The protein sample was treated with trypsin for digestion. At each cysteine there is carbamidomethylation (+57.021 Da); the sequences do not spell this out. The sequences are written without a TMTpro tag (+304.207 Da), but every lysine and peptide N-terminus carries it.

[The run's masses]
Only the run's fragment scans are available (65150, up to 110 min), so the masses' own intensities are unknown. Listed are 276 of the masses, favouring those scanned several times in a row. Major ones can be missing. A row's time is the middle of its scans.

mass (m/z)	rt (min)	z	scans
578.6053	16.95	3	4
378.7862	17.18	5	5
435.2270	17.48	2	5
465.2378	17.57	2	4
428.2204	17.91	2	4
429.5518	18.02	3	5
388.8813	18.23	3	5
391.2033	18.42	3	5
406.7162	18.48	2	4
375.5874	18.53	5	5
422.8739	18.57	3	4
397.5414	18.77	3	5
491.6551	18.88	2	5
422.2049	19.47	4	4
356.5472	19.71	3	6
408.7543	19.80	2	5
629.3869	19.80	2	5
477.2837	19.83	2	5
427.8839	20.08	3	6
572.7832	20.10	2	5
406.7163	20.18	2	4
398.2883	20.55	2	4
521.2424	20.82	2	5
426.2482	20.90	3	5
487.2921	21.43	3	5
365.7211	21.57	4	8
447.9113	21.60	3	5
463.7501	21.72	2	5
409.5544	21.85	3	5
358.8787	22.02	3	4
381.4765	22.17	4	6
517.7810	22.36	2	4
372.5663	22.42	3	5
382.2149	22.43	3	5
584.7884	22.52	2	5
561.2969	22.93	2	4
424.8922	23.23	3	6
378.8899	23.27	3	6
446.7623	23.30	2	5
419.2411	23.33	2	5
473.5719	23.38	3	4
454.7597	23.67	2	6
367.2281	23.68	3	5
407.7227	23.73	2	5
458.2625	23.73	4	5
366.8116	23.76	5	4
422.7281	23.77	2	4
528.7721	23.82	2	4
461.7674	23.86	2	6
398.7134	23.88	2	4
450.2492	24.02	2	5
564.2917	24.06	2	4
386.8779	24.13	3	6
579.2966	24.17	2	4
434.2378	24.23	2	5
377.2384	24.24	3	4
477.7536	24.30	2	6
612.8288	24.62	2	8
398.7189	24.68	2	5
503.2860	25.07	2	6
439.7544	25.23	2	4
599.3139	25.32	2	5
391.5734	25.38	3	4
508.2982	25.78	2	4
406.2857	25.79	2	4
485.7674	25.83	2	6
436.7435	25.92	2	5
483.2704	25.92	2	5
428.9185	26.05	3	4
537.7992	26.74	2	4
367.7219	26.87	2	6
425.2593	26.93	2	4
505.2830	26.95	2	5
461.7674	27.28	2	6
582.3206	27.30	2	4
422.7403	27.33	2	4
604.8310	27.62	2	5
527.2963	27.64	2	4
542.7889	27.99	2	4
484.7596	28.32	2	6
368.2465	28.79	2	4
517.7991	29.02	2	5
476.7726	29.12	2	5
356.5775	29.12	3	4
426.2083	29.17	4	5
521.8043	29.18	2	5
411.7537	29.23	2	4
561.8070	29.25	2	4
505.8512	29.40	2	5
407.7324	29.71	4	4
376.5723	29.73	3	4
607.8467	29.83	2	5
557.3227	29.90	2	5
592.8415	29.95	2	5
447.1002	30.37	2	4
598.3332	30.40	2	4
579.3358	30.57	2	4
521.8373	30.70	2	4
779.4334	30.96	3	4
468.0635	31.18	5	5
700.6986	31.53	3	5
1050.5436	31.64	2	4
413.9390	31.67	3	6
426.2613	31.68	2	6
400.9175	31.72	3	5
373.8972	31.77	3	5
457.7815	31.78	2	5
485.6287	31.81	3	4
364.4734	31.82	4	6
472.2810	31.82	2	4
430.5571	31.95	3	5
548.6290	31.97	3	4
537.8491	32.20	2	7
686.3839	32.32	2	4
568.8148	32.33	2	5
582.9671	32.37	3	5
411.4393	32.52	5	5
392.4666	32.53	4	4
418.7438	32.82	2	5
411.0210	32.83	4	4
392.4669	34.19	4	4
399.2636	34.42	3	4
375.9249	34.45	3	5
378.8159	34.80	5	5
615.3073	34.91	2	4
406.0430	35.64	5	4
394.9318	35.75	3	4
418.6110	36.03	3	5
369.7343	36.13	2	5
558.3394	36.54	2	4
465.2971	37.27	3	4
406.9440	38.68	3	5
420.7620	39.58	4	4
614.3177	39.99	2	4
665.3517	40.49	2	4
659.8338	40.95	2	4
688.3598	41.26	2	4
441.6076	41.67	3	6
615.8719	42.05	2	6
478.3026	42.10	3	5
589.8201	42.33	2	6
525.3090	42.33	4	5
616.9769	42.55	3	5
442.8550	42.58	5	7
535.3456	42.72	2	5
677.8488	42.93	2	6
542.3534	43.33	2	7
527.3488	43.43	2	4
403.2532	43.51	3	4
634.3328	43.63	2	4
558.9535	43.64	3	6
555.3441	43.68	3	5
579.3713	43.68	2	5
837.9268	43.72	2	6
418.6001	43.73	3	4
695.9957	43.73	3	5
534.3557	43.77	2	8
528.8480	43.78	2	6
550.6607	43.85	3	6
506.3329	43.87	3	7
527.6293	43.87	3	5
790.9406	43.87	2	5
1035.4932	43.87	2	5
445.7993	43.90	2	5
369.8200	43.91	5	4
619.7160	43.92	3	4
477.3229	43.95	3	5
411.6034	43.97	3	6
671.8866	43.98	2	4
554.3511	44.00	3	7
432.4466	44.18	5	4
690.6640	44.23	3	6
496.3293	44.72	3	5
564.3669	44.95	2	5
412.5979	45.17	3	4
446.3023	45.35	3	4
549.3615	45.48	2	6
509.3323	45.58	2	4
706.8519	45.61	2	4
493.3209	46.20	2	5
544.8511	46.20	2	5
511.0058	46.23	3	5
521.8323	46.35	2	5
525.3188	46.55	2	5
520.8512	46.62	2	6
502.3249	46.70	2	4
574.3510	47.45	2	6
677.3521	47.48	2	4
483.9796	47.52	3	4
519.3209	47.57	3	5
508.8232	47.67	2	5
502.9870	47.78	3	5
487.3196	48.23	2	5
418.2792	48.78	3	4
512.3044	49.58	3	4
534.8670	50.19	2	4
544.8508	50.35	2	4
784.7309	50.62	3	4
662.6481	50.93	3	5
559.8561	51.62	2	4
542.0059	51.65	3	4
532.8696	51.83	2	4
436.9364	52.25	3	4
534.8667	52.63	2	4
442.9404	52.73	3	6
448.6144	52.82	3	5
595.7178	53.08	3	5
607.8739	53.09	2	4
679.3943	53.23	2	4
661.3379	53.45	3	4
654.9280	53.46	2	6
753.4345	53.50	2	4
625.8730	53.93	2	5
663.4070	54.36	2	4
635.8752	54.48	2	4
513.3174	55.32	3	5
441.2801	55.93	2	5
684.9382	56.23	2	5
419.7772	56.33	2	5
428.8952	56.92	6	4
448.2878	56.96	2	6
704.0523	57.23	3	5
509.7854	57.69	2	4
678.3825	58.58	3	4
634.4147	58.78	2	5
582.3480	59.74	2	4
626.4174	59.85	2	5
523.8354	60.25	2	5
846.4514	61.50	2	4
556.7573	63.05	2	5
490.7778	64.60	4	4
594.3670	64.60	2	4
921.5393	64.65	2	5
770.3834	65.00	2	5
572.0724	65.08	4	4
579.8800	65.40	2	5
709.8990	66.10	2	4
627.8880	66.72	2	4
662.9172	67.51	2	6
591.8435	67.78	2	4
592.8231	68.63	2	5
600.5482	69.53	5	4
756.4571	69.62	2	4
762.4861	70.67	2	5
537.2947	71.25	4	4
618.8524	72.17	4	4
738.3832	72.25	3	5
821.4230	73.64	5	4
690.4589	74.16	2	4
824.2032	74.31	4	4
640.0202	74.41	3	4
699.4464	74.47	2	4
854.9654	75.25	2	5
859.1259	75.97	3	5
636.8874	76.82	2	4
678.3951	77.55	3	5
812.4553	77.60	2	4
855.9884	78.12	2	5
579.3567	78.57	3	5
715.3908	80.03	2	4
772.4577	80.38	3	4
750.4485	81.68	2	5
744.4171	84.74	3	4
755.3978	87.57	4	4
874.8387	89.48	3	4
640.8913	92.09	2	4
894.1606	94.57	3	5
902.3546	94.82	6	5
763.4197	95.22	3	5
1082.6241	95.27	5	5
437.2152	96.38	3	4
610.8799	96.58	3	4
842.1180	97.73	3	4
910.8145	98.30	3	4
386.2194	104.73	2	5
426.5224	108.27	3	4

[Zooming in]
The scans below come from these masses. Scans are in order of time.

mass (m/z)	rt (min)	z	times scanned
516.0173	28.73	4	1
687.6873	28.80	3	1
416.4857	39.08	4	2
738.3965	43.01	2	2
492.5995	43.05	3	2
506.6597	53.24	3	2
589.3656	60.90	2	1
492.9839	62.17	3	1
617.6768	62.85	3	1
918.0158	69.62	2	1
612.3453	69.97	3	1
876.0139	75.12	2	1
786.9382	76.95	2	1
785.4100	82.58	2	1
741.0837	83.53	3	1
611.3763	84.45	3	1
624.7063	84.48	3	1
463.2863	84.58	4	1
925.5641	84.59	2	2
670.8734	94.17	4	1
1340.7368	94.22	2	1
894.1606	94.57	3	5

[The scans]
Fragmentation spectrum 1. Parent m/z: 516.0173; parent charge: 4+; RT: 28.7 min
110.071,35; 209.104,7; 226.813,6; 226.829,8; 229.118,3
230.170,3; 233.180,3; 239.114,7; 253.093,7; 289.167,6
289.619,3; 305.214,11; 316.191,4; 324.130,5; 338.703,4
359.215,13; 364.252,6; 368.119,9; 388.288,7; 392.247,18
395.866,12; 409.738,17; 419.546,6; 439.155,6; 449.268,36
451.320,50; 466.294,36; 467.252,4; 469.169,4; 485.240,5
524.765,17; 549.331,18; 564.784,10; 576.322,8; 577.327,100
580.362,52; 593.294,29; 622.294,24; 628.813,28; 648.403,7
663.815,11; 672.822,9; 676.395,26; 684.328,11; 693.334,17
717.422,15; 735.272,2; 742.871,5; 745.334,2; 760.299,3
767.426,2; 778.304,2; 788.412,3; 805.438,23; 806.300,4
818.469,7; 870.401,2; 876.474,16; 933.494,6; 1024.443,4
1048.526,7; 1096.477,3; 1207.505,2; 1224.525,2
Rank 1: SGQVEAHDDTHEK
Confidence in the match: near certain
Assignments:
451.320 → y1
580.362 → y2
717.422 → y3
359.215 → y3^2
818.469 → y4
409.738 → y4^2
933.494 → y5
467.252 → y5^2
1048.526 → y6
524.765 → y6^2
593.294 → y7^2
395.866 → y7^3
628.813 → y8^2
419.546 → y8^3
693.334 → y9^2
742.871 → y10^2
392.247 → b1
449.268 → b2
577.327 → b3
676.395 → b4
805.438 → b5
876.474 → b6
564.784 → b8^2
622.294 → b9^2
672.822 → b10^2
684.328 → y9-18^2
788.412 → b5-17
663.815 → b10-18^2
364.252 → a1
549.331 → a3
648.403 → a4
209.104 → AH internal
229.118 → VE internal
239.114 → TH internal
253.093 → HD internal
324.130 → AHD internal
368.119 → HDD internal
439.155 → AHDD internal
469.169 → HDDT internal
110.071 → imm H
305.214 → tag ion

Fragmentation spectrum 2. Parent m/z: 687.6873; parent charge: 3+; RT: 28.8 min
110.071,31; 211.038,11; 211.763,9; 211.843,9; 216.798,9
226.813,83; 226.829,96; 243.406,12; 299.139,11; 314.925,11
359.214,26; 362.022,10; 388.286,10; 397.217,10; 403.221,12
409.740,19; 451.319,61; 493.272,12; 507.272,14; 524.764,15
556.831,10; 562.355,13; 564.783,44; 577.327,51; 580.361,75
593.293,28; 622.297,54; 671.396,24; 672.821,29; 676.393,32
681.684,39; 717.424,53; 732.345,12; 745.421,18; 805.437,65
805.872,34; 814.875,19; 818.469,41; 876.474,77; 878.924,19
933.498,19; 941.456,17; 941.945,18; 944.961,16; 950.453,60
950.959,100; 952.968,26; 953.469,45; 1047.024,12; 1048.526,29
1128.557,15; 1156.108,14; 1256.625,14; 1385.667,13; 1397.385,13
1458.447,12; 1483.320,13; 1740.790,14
Same neutral mass as scan 1, in a different charge state and at about the same time. The peaks in common include scan 1's y3, y3^2, y4, y4^2, y5, y6, y6^2 and y7^2.
Rank 1: SGQVEAHDDTHEK
Confidence in the match: near certain
Assignments:
451.319 → y1
580.361 → y2
717.424 → y3
359.214 → y3^2
818.469 → y4
409.740 → y4^2
933.498 → y5
1048.526 → y6
524.764 → y6^2
593.293 → y7^2
1256.625 → y8
1385.667 → y9
577.327 → b3
676.393 → b4
805.437 → b5
876.474 → b6
507.272 → b7^2
1128.557 → b8
564.783 → b8^2
622.297 → b9^2
672.821 → b10^2
805.872 → b12^2
562.355 → y2-18
732.345 → b11-18^2
681.684 → parent-18^3
110.071 → imm H

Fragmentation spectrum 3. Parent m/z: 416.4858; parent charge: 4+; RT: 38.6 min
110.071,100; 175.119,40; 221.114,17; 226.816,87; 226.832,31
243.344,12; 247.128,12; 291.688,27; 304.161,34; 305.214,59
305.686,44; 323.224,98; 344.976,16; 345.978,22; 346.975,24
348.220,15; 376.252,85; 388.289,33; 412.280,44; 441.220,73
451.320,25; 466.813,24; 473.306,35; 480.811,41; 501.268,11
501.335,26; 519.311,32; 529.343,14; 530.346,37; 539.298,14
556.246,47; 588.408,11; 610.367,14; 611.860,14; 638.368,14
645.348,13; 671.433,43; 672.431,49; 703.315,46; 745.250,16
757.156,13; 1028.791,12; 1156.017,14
Rank 1: not identified

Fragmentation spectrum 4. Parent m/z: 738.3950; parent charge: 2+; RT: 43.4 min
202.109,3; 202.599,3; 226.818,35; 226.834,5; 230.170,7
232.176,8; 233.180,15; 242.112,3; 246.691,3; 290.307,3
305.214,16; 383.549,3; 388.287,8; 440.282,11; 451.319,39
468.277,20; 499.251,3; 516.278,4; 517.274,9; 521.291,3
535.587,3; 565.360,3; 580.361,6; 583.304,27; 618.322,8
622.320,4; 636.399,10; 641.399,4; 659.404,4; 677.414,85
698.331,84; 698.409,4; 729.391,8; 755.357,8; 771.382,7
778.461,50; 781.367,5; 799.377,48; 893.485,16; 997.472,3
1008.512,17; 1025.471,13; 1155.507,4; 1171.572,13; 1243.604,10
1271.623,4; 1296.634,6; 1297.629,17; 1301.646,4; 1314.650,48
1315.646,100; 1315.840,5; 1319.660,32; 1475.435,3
Rank 1: YN(+0.98)DTPEK
Confidence in the match: near certain
Assignments:
451.319 → y1
580.361 → y2
677.414 → y3
778.461 → y4
893.485 → y5
1008.512 → y6
468.277 → b1
583.304 → b2
698.331 → b3
799.377 → b4
1025.471 → b6
659.404 → y3-18
781.367 → b4-18
440.282 → a1
771.382 → a4
997.472 → a6
729.391 → parent-18^2
305.214 → tag ion

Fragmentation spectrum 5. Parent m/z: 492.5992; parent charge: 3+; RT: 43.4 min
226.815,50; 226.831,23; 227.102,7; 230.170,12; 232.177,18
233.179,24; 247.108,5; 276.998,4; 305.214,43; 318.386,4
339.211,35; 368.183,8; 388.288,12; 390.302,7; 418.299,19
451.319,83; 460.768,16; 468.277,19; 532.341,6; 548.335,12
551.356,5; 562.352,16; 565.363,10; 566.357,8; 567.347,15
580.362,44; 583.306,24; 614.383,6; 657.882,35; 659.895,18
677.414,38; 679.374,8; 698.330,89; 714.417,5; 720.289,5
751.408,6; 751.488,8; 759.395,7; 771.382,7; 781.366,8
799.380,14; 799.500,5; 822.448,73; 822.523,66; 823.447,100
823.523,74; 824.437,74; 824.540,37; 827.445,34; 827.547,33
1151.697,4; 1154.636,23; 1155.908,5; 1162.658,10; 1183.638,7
The same neutral mass as scan 4, in a different charge state and at about the same time. Recurring here: scan 4's b1, b2, b3, b4, y1, y2 and y3.
Rank 1: YN(+0.98)DTPEK
Confidence in the match: near certain
Assignments:
451.319 → y1
580.362 → y2
677.414 → y3
339.211 → y3^2
468.277 → b1
583.306 → b2
698.330 → b3
799.380 → b4
562.352 → y2-18
781.366 → b4-18
771.382 → a4
305.214 → tag ion

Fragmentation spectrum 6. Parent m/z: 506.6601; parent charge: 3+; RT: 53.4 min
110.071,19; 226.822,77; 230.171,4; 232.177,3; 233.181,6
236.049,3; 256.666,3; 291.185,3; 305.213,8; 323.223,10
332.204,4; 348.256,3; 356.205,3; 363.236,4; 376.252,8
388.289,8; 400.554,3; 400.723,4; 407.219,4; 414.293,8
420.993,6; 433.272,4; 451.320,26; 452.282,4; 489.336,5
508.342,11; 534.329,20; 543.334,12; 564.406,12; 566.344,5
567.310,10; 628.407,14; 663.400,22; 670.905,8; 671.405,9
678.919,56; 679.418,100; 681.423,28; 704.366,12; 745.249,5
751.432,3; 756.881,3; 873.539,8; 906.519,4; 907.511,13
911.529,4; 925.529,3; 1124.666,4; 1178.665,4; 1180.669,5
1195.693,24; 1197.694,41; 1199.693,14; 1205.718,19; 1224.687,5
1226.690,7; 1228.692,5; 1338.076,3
Rank 1: ALRPLPDK
Confidence in the match: near certain
Assignments:
451.320 → y1
566.344 → y2
663.400 → y3
332.204 → y3^2
873.539 → y5
376.252 → b1
489.336 → b2
323.223 → b3^2
534.329 → b7^2
628.407 → b3-17
363.236 → b4-17^2
348.256 → a1
305.213 → tag ion

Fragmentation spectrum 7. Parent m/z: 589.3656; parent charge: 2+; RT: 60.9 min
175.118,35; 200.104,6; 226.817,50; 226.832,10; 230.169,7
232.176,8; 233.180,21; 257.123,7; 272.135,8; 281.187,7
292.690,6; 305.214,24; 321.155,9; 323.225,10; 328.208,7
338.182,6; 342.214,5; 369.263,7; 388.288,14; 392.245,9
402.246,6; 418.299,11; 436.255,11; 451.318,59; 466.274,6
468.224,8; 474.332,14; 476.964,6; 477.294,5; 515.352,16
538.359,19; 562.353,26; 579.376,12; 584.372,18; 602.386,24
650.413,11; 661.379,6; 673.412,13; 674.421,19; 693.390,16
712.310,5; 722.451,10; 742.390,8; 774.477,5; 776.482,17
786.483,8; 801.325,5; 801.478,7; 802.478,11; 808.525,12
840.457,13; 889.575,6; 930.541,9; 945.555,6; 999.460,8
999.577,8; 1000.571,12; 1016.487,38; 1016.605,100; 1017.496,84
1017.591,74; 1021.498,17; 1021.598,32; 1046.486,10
Rank 1: SLGLTLNR
Confidence in the match: likely
Assignments:
175.118 → y1
402.246 → y3
786.483 → y7
392.245 → b1
562.353 → b3
776.482 → b5
889.575 → b6
272.135 → y2-17
305.214 → tag ion

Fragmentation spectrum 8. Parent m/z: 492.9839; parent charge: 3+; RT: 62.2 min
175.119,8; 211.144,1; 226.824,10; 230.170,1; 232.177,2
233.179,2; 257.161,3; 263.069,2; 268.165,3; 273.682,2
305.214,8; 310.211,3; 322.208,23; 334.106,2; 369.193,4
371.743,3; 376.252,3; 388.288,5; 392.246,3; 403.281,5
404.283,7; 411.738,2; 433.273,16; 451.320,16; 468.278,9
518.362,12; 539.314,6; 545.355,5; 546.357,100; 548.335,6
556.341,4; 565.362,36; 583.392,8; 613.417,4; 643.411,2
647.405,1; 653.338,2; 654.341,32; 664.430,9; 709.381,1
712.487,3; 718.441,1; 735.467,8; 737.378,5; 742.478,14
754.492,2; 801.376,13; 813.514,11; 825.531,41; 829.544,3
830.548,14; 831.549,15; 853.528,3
Rank 1: AGLPVAVNK
Confidence in the match: near certain
Assignments:
451.320 → y1
565.362 → y2
664.430 → y3
735.467 → y4
376.252 → b1
433.273 → b2
546.357 → b3
643.411 → b4
742.478 → b5
813.514 → b6
548.335 → y2-17
647.405 → y3-17
718.441 → y4-17
518.362 → a3
211.144 → LP internal
268.165 → GLP internal
310.211 → LPV internal
305.214 → tag ion

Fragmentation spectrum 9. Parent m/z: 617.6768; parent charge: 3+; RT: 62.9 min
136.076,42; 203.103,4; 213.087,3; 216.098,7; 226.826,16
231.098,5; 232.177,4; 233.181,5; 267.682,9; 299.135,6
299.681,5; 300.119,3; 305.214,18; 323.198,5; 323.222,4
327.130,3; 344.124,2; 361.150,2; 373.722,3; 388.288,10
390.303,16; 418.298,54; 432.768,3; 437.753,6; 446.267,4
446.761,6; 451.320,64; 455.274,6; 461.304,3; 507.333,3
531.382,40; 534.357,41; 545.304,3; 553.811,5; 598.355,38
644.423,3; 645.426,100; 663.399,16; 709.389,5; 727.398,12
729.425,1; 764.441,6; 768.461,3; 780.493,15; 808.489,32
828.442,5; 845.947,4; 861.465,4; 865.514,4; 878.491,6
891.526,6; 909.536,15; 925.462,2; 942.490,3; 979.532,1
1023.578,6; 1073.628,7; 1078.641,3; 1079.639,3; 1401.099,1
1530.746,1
Rank 1: ILNYTNTEM(+15.99)K
Confidence in the match: near certain
Assignments:
451.320 → y1
598.355 → y2
299.681 → y2^2
727.398 → y3
828.442 → y4
942.490 → y5
418.298 → b1
531.382 → b2
645.426 → b3
808.489 → b4
909.536 → b5
1023.578 → b6
534.357 → y2-64
267.682 → y2-64^2
663.399 → y3-64
709.389 → y3-18
878.491 → y5-64
925.462 → y5-17
979.532 → y6-64
891.526 → b5-18
390.303 → a1
780.493 → a4
203.103 → TE-28 internal
213.087 → TE-18 internal
216.098 → TN internal
231.098 → TE internal
136.076 → imm Y
305.214 → tag ion

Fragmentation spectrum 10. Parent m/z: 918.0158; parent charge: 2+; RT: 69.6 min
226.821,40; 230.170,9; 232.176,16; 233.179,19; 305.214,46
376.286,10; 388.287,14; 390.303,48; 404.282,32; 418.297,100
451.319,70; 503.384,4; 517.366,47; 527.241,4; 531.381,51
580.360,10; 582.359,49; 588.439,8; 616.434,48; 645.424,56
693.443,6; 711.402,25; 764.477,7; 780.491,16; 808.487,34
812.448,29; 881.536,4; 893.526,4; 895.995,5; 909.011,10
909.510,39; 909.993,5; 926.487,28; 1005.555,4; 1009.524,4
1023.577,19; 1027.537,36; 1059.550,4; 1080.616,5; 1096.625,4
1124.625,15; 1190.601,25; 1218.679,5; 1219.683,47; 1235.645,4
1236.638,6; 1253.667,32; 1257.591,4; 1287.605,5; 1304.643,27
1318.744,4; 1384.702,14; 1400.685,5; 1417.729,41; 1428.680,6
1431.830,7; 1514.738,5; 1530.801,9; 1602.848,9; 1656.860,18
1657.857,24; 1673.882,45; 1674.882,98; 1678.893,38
Relative to scan 9, this peptide measures about 15.99 Da lighter. Recurring here: scan 9's b1, b2, b3, b4, b6 and y1. Shifted by that mass: that scan's y2 to 582.359, y3 to 711.402, y4 to 812.448, y5 to 926.487.
Rank 1: ILNYTNTEMK
Confidence in the match: near certain
Assignments:
451.319 → y1
582.359 → y2
711.402 → y3
812.448 → y4
926.487 → y5
1027.537 → y6
1190.601 → y7
1304.643 → y8
1417.729 → y9
418.297 → b1
531.381 → b2
645.424 → b3
808.487 → b4
1023.577 → b6
1124.625 → b7
1253.667 → b8
1384.702 → b9
1009.524 → y6-18
1235.645 → b8-18
1236.638 → b8-17
390.303 → a1
503.384 → a2
780.491 → a4
1096.625 → a7
909.011 → parent-18^2
305.214 → tag ion

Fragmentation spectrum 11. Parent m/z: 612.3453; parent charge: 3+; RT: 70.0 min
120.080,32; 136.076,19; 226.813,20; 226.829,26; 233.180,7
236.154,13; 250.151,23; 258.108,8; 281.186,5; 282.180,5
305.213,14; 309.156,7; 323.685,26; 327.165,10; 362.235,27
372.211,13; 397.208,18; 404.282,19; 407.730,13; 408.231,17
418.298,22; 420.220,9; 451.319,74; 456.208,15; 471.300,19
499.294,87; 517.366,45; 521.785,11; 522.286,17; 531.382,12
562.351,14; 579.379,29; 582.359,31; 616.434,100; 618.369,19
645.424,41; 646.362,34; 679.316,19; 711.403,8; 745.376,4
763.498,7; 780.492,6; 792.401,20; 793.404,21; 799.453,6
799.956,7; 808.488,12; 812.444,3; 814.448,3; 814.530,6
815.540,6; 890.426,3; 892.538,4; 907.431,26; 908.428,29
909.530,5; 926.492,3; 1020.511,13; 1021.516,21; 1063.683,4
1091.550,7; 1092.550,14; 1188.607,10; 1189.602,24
Same neutral mass as scan 10, in a different charge state and at about the same time. Recurring here: that scan's b2, b3, b4, y1, y2, y3, y4 and y5.
Rank 1: ILNYTNTEMK
Confidence in the match: near certain
Assignments:
451.319 → y1
582.359 → y2
711.403 → y3
812.444 → y4
926.492 → y5
418.298 → b1
531.382 → b2
645.424 → b3
808.488 → b4
909.530 → b5
780.492 → a4
136.076 → imm Y
305.213 → tag ion
Apparently also in the isolation window: GHFPAIDIMQSASR (3+), giving y4 420.220, b2 499.294, b3 646.362, y6 679.316, y7 792.401, b5 814.448, y8 907.431, y9 1020.511, y10 1091.550, y11 1188.607

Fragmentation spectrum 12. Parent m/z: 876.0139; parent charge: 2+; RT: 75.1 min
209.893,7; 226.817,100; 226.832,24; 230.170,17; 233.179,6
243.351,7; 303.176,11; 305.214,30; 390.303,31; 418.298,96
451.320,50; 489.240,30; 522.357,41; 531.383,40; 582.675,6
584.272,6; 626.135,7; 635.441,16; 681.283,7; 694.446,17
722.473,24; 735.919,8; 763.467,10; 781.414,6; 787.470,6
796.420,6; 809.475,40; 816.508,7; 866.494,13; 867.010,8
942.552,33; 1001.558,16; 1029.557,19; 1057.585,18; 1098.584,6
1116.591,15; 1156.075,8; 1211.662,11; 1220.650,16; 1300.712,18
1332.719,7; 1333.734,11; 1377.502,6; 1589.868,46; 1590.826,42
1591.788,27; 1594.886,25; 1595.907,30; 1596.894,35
Rank 1: IIYDGYSIAK
Confidence in the match: near certain
Assignments:
451.320 → y1
522.357 → y2
635.441 → y3
722.473 → y4
942.552 → y6
1057.585 → y7
1220.650 → y8
1333.734 → y9
418.298 → b1
531.383 → b2
694.446 → b3
809.475 → b4
866.494 → b5
1029.557 → b6
1116.591 → b7
1300.712 → b9
1098.584 → b7-18
1211.662 → b8-18
390.303 → a1
1001.558 → a6
867.010 → parent-18^2
305.214 → tag ion

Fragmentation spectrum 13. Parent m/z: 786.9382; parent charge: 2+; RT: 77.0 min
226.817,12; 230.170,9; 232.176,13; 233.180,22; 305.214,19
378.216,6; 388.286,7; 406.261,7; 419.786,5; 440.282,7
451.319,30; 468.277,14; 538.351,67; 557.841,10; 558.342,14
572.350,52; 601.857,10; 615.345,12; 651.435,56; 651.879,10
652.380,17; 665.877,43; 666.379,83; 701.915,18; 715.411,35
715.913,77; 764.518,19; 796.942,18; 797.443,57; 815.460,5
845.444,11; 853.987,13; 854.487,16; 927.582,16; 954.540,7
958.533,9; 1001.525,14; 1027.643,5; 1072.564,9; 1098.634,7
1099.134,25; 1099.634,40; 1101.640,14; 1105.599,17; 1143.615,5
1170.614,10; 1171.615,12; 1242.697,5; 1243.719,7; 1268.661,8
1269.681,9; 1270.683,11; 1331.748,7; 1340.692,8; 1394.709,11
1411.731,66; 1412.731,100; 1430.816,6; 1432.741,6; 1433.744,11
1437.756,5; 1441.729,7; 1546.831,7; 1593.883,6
Rank 1: YFISADALNVR
Confidence in the match: near certain
Assignments:
572.350 → y5
845.444 → y8
958.533 → y9
1105.599 → y10
468.277 → b1
615.345 → b2
815.460 → b4
1001.525 → b6
1072.564 → b7
797.443 → b4-18
440.282 → a1
305.214 → tag ion

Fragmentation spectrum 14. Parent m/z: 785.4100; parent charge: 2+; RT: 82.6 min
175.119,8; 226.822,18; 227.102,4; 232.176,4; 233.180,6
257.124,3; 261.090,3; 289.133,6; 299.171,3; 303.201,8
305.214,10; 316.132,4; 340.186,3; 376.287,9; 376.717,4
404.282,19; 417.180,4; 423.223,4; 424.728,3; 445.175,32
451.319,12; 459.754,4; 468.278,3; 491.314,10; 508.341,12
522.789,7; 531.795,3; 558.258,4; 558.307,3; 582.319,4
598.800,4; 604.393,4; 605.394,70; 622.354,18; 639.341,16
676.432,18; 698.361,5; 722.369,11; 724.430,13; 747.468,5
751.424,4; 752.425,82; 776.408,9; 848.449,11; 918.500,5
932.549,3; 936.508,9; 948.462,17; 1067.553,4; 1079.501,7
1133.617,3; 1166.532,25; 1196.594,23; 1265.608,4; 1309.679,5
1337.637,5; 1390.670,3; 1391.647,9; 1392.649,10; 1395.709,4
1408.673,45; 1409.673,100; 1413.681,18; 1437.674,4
Rank 1: VSMPEITAMMR
Confidence in the match: near certain
Assignments:
175.119 → y1
722.369 → y6
948.462 → y8
1079.501 → y9
1166.532 → y10
404.282 → b1
491.314 → b2
622.354 → b3
848.449 → b5
1133.617 → b8
1395.709 → b10
289.133 → y2-17
376.287 → a1
776.408 → parent-18^2
305.214 → tag ion
Apparently also in the isolation window: YNGLPSMEILGQAAPGK (3+), giving y1 451.319, y2 508.341, b2 582.319, y3 605.394, b3 639.341, y4 676.432, y5 747.468, b4 752.425, y7 932.549, b6 936.508, b7 1067.553, b8 1196.594, b9 1309.679

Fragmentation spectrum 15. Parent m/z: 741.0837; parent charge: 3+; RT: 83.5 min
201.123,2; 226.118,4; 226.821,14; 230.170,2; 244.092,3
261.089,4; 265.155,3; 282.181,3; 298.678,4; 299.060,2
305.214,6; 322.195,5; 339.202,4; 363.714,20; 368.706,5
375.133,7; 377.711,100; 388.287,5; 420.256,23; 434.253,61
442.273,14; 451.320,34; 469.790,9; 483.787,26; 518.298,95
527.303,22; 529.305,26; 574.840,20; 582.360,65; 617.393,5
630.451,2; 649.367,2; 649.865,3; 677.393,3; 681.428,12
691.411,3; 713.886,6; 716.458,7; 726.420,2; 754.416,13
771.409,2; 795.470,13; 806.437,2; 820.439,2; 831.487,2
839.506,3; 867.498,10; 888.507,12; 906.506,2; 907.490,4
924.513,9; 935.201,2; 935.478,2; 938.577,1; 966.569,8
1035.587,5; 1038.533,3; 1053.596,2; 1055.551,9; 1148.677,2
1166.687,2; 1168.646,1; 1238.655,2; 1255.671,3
Rank 1: HSPQLVSIMENVMK
Confidence in the match: near certain
Assignments:
451.320 → y1
582.360 → y2
681.428 → y3
795.470 → y4
924.513 → y5
1055.551 → y6
1168.646 → y7
1255.671 → y8
442.273 → b1
529.305 → b2
265.155 → b2^2
754.416 → b4
377.711 → b4^2
867.498 → b5
434.253 → b5^2
966.569 → b6
483.787 → b6^2
1053.596 → b7
527.303 → b7^2
1166.687 → b8
649.367 → b9^2
713.886 → b10^2
820.439 → b12^2
906.506 → y5-18
907.490 → y5-17
1038.533 → y6-17
368.706 → b4-18^2
1035.587 → b7-18
518.298 → b7-18^2
1148.677 → b8-18
574.840 → b8-18^2
726.420 → a4
839.506 → a5
938.577 → a6
201.123 → SI internal
226.118 → PQ internal
244.092 → EN internal
261.089 → ME internal
339.202 → PQL internal
375.133 → MEN internal
305.214 → tag ion
649.865 → b9^2+i

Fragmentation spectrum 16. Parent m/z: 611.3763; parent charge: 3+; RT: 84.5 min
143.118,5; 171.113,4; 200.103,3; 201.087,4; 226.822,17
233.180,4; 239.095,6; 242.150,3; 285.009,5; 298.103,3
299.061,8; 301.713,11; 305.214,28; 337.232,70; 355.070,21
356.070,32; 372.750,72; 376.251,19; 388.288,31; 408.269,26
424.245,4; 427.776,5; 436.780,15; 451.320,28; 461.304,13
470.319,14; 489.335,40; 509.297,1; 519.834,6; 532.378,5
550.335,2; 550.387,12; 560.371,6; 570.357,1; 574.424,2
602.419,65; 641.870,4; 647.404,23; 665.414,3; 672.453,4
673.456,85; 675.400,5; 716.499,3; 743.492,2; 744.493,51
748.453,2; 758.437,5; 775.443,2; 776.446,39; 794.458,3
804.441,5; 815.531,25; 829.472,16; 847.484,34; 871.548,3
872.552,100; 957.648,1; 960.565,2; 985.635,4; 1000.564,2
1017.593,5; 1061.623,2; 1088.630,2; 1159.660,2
Rank 1: unassigned

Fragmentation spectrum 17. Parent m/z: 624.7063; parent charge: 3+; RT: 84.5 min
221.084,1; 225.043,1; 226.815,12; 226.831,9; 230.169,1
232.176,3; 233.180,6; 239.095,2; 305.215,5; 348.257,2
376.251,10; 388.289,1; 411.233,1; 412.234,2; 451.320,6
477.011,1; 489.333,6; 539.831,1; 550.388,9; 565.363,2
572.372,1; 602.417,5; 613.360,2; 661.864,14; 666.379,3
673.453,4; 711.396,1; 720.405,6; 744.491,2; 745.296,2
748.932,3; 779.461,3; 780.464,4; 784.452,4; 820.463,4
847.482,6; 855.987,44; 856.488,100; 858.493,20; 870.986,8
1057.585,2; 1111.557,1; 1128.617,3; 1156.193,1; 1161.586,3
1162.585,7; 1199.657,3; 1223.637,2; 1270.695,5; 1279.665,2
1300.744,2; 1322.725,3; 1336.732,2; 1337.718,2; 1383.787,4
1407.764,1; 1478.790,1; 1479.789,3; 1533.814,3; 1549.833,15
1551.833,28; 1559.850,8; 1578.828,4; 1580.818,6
Rank 1: AILAAAGIAEDVK with a sodium ion in place of a proton (+21.982 Da); the site is not settled
Confidence in the match: very likely
Assignments:
451.320 → y1
550.388 → y2
1057.585 → y7
1128.617 → y8
1199.657 → y9
1270.695 → y10
1383.787 → y11
748.932 → y12^2
376.251 → b1
489.333 → b2
602.417 → b3
673.453 → b4
744.491 → b5
1322.725 → b11
348.257 → a1
305.215 → tag ion

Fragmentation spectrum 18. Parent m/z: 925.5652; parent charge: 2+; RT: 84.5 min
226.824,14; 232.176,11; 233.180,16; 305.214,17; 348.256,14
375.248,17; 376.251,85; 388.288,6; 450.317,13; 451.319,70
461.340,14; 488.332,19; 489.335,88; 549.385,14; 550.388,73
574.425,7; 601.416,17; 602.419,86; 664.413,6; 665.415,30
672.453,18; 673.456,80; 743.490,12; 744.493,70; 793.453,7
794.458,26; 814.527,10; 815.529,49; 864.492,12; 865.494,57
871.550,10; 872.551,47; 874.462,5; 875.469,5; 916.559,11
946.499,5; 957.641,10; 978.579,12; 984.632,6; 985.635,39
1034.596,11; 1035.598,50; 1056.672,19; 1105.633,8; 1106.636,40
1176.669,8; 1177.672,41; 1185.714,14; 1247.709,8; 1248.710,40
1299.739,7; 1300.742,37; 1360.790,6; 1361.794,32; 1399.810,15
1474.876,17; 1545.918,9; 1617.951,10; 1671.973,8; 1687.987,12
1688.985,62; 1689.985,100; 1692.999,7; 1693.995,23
Compared with scan 17, this peptide measures about 21.98 Da lighter. Recurring here: that scan's b1, b2, b3, b4, b5, y1 and y2. Moved by the same mass: scan 17's b11 to 1300.742, y7 to 1035.598, y8 to 1106.636, y9 to 1177.672, y10 to 1248.710.
Rank 1: AILAAAGIAEDVK
Confidence in the match: near certain
Assignments:
451.319 → y1
550.388 → y2
665.415 → y3
794.458 → y4
865.494 → y5
978.579 → y6
1035.598 → y7
1106.636 → y8
1177.672 → y9
1248.710 → y10
1361.794 → y11
1474.876 → y12
376.251 → b1
489.335 → b2
602.419 → b3
673.456 → b4
744.493 → b5
815.529 → b6
872.551 → b7
985.635 → b8
1056.672 → b9
1185.714 → b10
1300.742 → b11
1399.810 → b12
348.256 → a1
461.340 → a2
574.425 → a3
957.641 → a8
916.559 → parent-18^2
305.214 → tag ion

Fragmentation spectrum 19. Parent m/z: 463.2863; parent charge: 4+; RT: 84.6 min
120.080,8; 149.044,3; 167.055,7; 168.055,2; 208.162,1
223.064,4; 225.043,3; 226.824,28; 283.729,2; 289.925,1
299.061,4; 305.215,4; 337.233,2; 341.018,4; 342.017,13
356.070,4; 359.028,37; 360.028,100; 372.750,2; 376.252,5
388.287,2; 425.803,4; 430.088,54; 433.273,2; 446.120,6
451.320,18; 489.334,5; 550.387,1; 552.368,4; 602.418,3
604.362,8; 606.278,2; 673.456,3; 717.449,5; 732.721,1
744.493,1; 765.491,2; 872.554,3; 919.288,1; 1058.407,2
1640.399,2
Same neutral mass as scan 18, at another charge and at about the same time. Shared peaks include scan 18's b1, b2, b3, b4, b5, b7, y1 and y2.
Rank 1: AILAAAGIAEDVK
Confidence in the match: very likely
Assignments:
451.320 → y1
550.387 → y2
376.252 → b1
489.334 → b2
602.418 → b3
673.456 → b4
744.493 → b5
872.554 → b7
305.215 → tag ion

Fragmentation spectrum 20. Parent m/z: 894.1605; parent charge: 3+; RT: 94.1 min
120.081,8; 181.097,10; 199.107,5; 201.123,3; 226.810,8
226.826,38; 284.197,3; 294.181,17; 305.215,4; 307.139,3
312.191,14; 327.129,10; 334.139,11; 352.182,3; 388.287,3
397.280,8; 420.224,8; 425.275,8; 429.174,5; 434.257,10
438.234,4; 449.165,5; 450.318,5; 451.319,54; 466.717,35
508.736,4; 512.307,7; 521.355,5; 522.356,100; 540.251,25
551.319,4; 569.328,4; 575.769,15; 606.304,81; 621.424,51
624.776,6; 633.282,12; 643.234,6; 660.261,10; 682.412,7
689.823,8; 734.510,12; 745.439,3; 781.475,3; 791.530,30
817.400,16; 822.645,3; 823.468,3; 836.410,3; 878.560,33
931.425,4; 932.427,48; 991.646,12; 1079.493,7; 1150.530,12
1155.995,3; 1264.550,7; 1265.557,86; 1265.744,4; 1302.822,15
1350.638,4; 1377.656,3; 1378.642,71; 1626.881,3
Rank 1: EGDPNDFADIPTLLSGLVAK
Confidence in the match: near certain
Assignments:
451.319 → y1
522.356 → y2
621.424 → y3
734.510 → y4
791.530 → y5
878.560 → y6
991.646 → y7
1302.822 → y10
434.257 → b1
606.304 → b3
817.400 → b5
932.427 → b6
1079.493 → b7
1150.530 → b8
1265.557 → b9
1378.642 → b10
1350.638 → a10
181.097 → PT-18 internal
199.107 → PT internal
201.123 → LS internal
284.197 → LVA internal
294.181 → IPT-18 internal
312.191 → IPT internal
327.129 → DPN internal
334.139 → DFA internal
425.275 → IPTL internal
449.165 → DFAD internal
512.307 → PTLLS internal
569.328 → PTLLSG internal
660.261 → PNDFAD internal
120.081 → imm F
305.215 → tag ion

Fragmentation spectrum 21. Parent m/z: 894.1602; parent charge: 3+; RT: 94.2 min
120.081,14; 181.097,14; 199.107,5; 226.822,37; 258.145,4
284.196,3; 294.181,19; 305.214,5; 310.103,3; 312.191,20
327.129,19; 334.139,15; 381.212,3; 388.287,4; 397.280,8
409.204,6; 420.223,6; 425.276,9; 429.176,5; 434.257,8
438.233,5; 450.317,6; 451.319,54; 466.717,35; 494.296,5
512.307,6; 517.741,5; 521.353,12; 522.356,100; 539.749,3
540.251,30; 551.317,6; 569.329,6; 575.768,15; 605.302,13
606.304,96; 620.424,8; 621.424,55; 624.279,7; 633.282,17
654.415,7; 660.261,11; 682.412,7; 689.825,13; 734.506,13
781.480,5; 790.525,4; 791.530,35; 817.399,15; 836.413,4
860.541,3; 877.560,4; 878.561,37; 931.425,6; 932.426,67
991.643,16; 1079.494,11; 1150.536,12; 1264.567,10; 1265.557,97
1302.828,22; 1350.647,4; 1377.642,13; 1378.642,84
Same precursor as scan 20 and at about the same time. Shared peaks include scan 20's y1, y2, y3, y4, y5, y6, y7 and y10.
Rank 1: EGDPNDFADIPTLLSGLVAK
Confidence in the match: near certain
Assignments:
451.319 → y1
522.356 → y2
621.424 → y3
734.506 → y4
791.530 → y5
878.561 → y6
991.643 → y7
1302.828 → y10
434.257 → b1
606.304 → b3
817.399 → b5
932.426 → b6
1079.494 → b7
1150.536 → b8
1265.557 → b9
1378.642 → b10
1350.647 → a10
181.097 → PT-18 internal
199.107 → PT internal
258.145 → LSG internal
284.196 → LVA internal
294.181 → IPT-18 internal
312.191 → IPT internal
327.129 → DPN internal
334.139 → DFA internal
425.276 → IPTL internal
512.307 → PTLLS internal
569.329 → PTLLSG internal
660.261 → PNDFAD internal
120.081 → imm F
305.214 → tag ion

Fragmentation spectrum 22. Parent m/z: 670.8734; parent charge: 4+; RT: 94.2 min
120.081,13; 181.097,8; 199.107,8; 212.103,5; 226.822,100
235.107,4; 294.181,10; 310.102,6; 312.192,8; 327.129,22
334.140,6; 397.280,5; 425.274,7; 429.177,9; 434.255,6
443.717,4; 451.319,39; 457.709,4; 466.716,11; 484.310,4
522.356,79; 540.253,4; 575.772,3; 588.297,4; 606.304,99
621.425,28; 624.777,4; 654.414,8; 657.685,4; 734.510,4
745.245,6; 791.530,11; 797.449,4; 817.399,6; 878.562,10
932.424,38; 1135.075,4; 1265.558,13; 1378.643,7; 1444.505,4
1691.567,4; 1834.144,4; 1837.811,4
Same neutral mass as scan 20, in a different charge state and at about the same time. Recurring here: scan 20's b9, b10, y1, y2, y3, y4, y5 and y6.
Rank 1: EGDPNDFADIPTLLSGLVAK
Confidence in the match: near certain
Assignments:
451.319 → y1
522.356 → y2
621.425 → y3
734.510 → y4
791.530 → y5
878.562 → y6
434.255 → b1
606.304 → b3
817.399 → b5
932.424 → b6
1265.558 → b9
1378.643 → b10
588.297 → b3-18
181.097 → PT-18 internal
199.107 → PT internal
212.103 → PN internal
294.181 → IPT-18 internal
312.192 → IPT internal
327.129 → DPN internal
334.140 → DFA internal
425.274 → IPTL internal
120.081 → imm F

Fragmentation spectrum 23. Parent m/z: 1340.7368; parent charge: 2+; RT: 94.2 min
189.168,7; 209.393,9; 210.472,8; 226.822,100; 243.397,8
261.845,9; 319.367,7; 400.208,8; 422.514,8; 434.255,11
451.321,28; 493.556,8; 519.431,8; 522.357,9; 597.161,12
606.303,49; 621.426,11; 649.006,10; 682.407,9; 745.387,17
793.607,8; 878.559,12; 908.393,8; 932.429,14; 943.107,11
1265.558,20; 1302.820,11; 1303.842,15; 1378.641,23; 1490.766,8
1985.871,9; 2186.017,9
Same neutral mass as scan 21, at another charge and at about the same time. The peaks in common include that scan's b6, b9, b10, y1, y2, y3, y6 and y10.
Rank 1: EGDPNDFADIPTLLSGLVAK
Confidence in the match: very likely
Assignments:
451.321 → y1
522.357 → y2
621.426 → y3
878.559 → y6
1302.820 → y10
434.255 → b1
606.303 → b3
932.429 → b6
1265.558 → b9
1378.641 → b10

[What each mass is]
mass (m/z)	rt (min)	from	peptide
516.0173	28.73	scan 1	SGQVEAHDDTHEK
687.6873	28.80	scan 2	SGQVEAHDDTHEK
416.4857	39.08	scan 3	not assigned
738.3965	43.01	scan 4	YN(+0.98)DTPEK
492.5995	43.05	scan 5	YN(+0.98)DTPEK
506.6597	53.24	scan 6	ALRPLPDK
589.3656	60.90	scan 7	SLGLTLNR (uncertain)
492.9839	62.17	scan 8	AGLPVAVNK
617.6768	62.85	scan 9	ILNYTNTEM(+15.99)K
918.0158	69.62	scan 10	ILNYTNTEMK
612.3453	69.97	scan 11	ILNYTNTEMK
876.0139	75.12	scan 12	IIYDGYSIAK
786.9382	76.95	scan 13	YFISADALNVR
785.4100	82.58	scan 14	VSMPEITAMMR
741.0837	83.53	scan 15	HSPQLVSIMENVMK
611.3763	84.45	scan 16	not assigned
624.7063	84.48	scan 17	AILAAAGIAEDVK with a sodium ion in place of a proton (+21.982 Da); the site is not settled
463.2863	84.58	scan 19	AILAAAGIAEDVK
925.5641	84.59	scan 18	AILAAAGIAEDVK
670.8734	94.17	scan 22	EGDPNDFADIPTLLSGLVAK
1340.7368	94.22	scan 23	EGDPNDFADIPTLLSGLVAK
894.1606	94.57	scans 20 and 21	EGDPNDFADIPTLLSGLVAK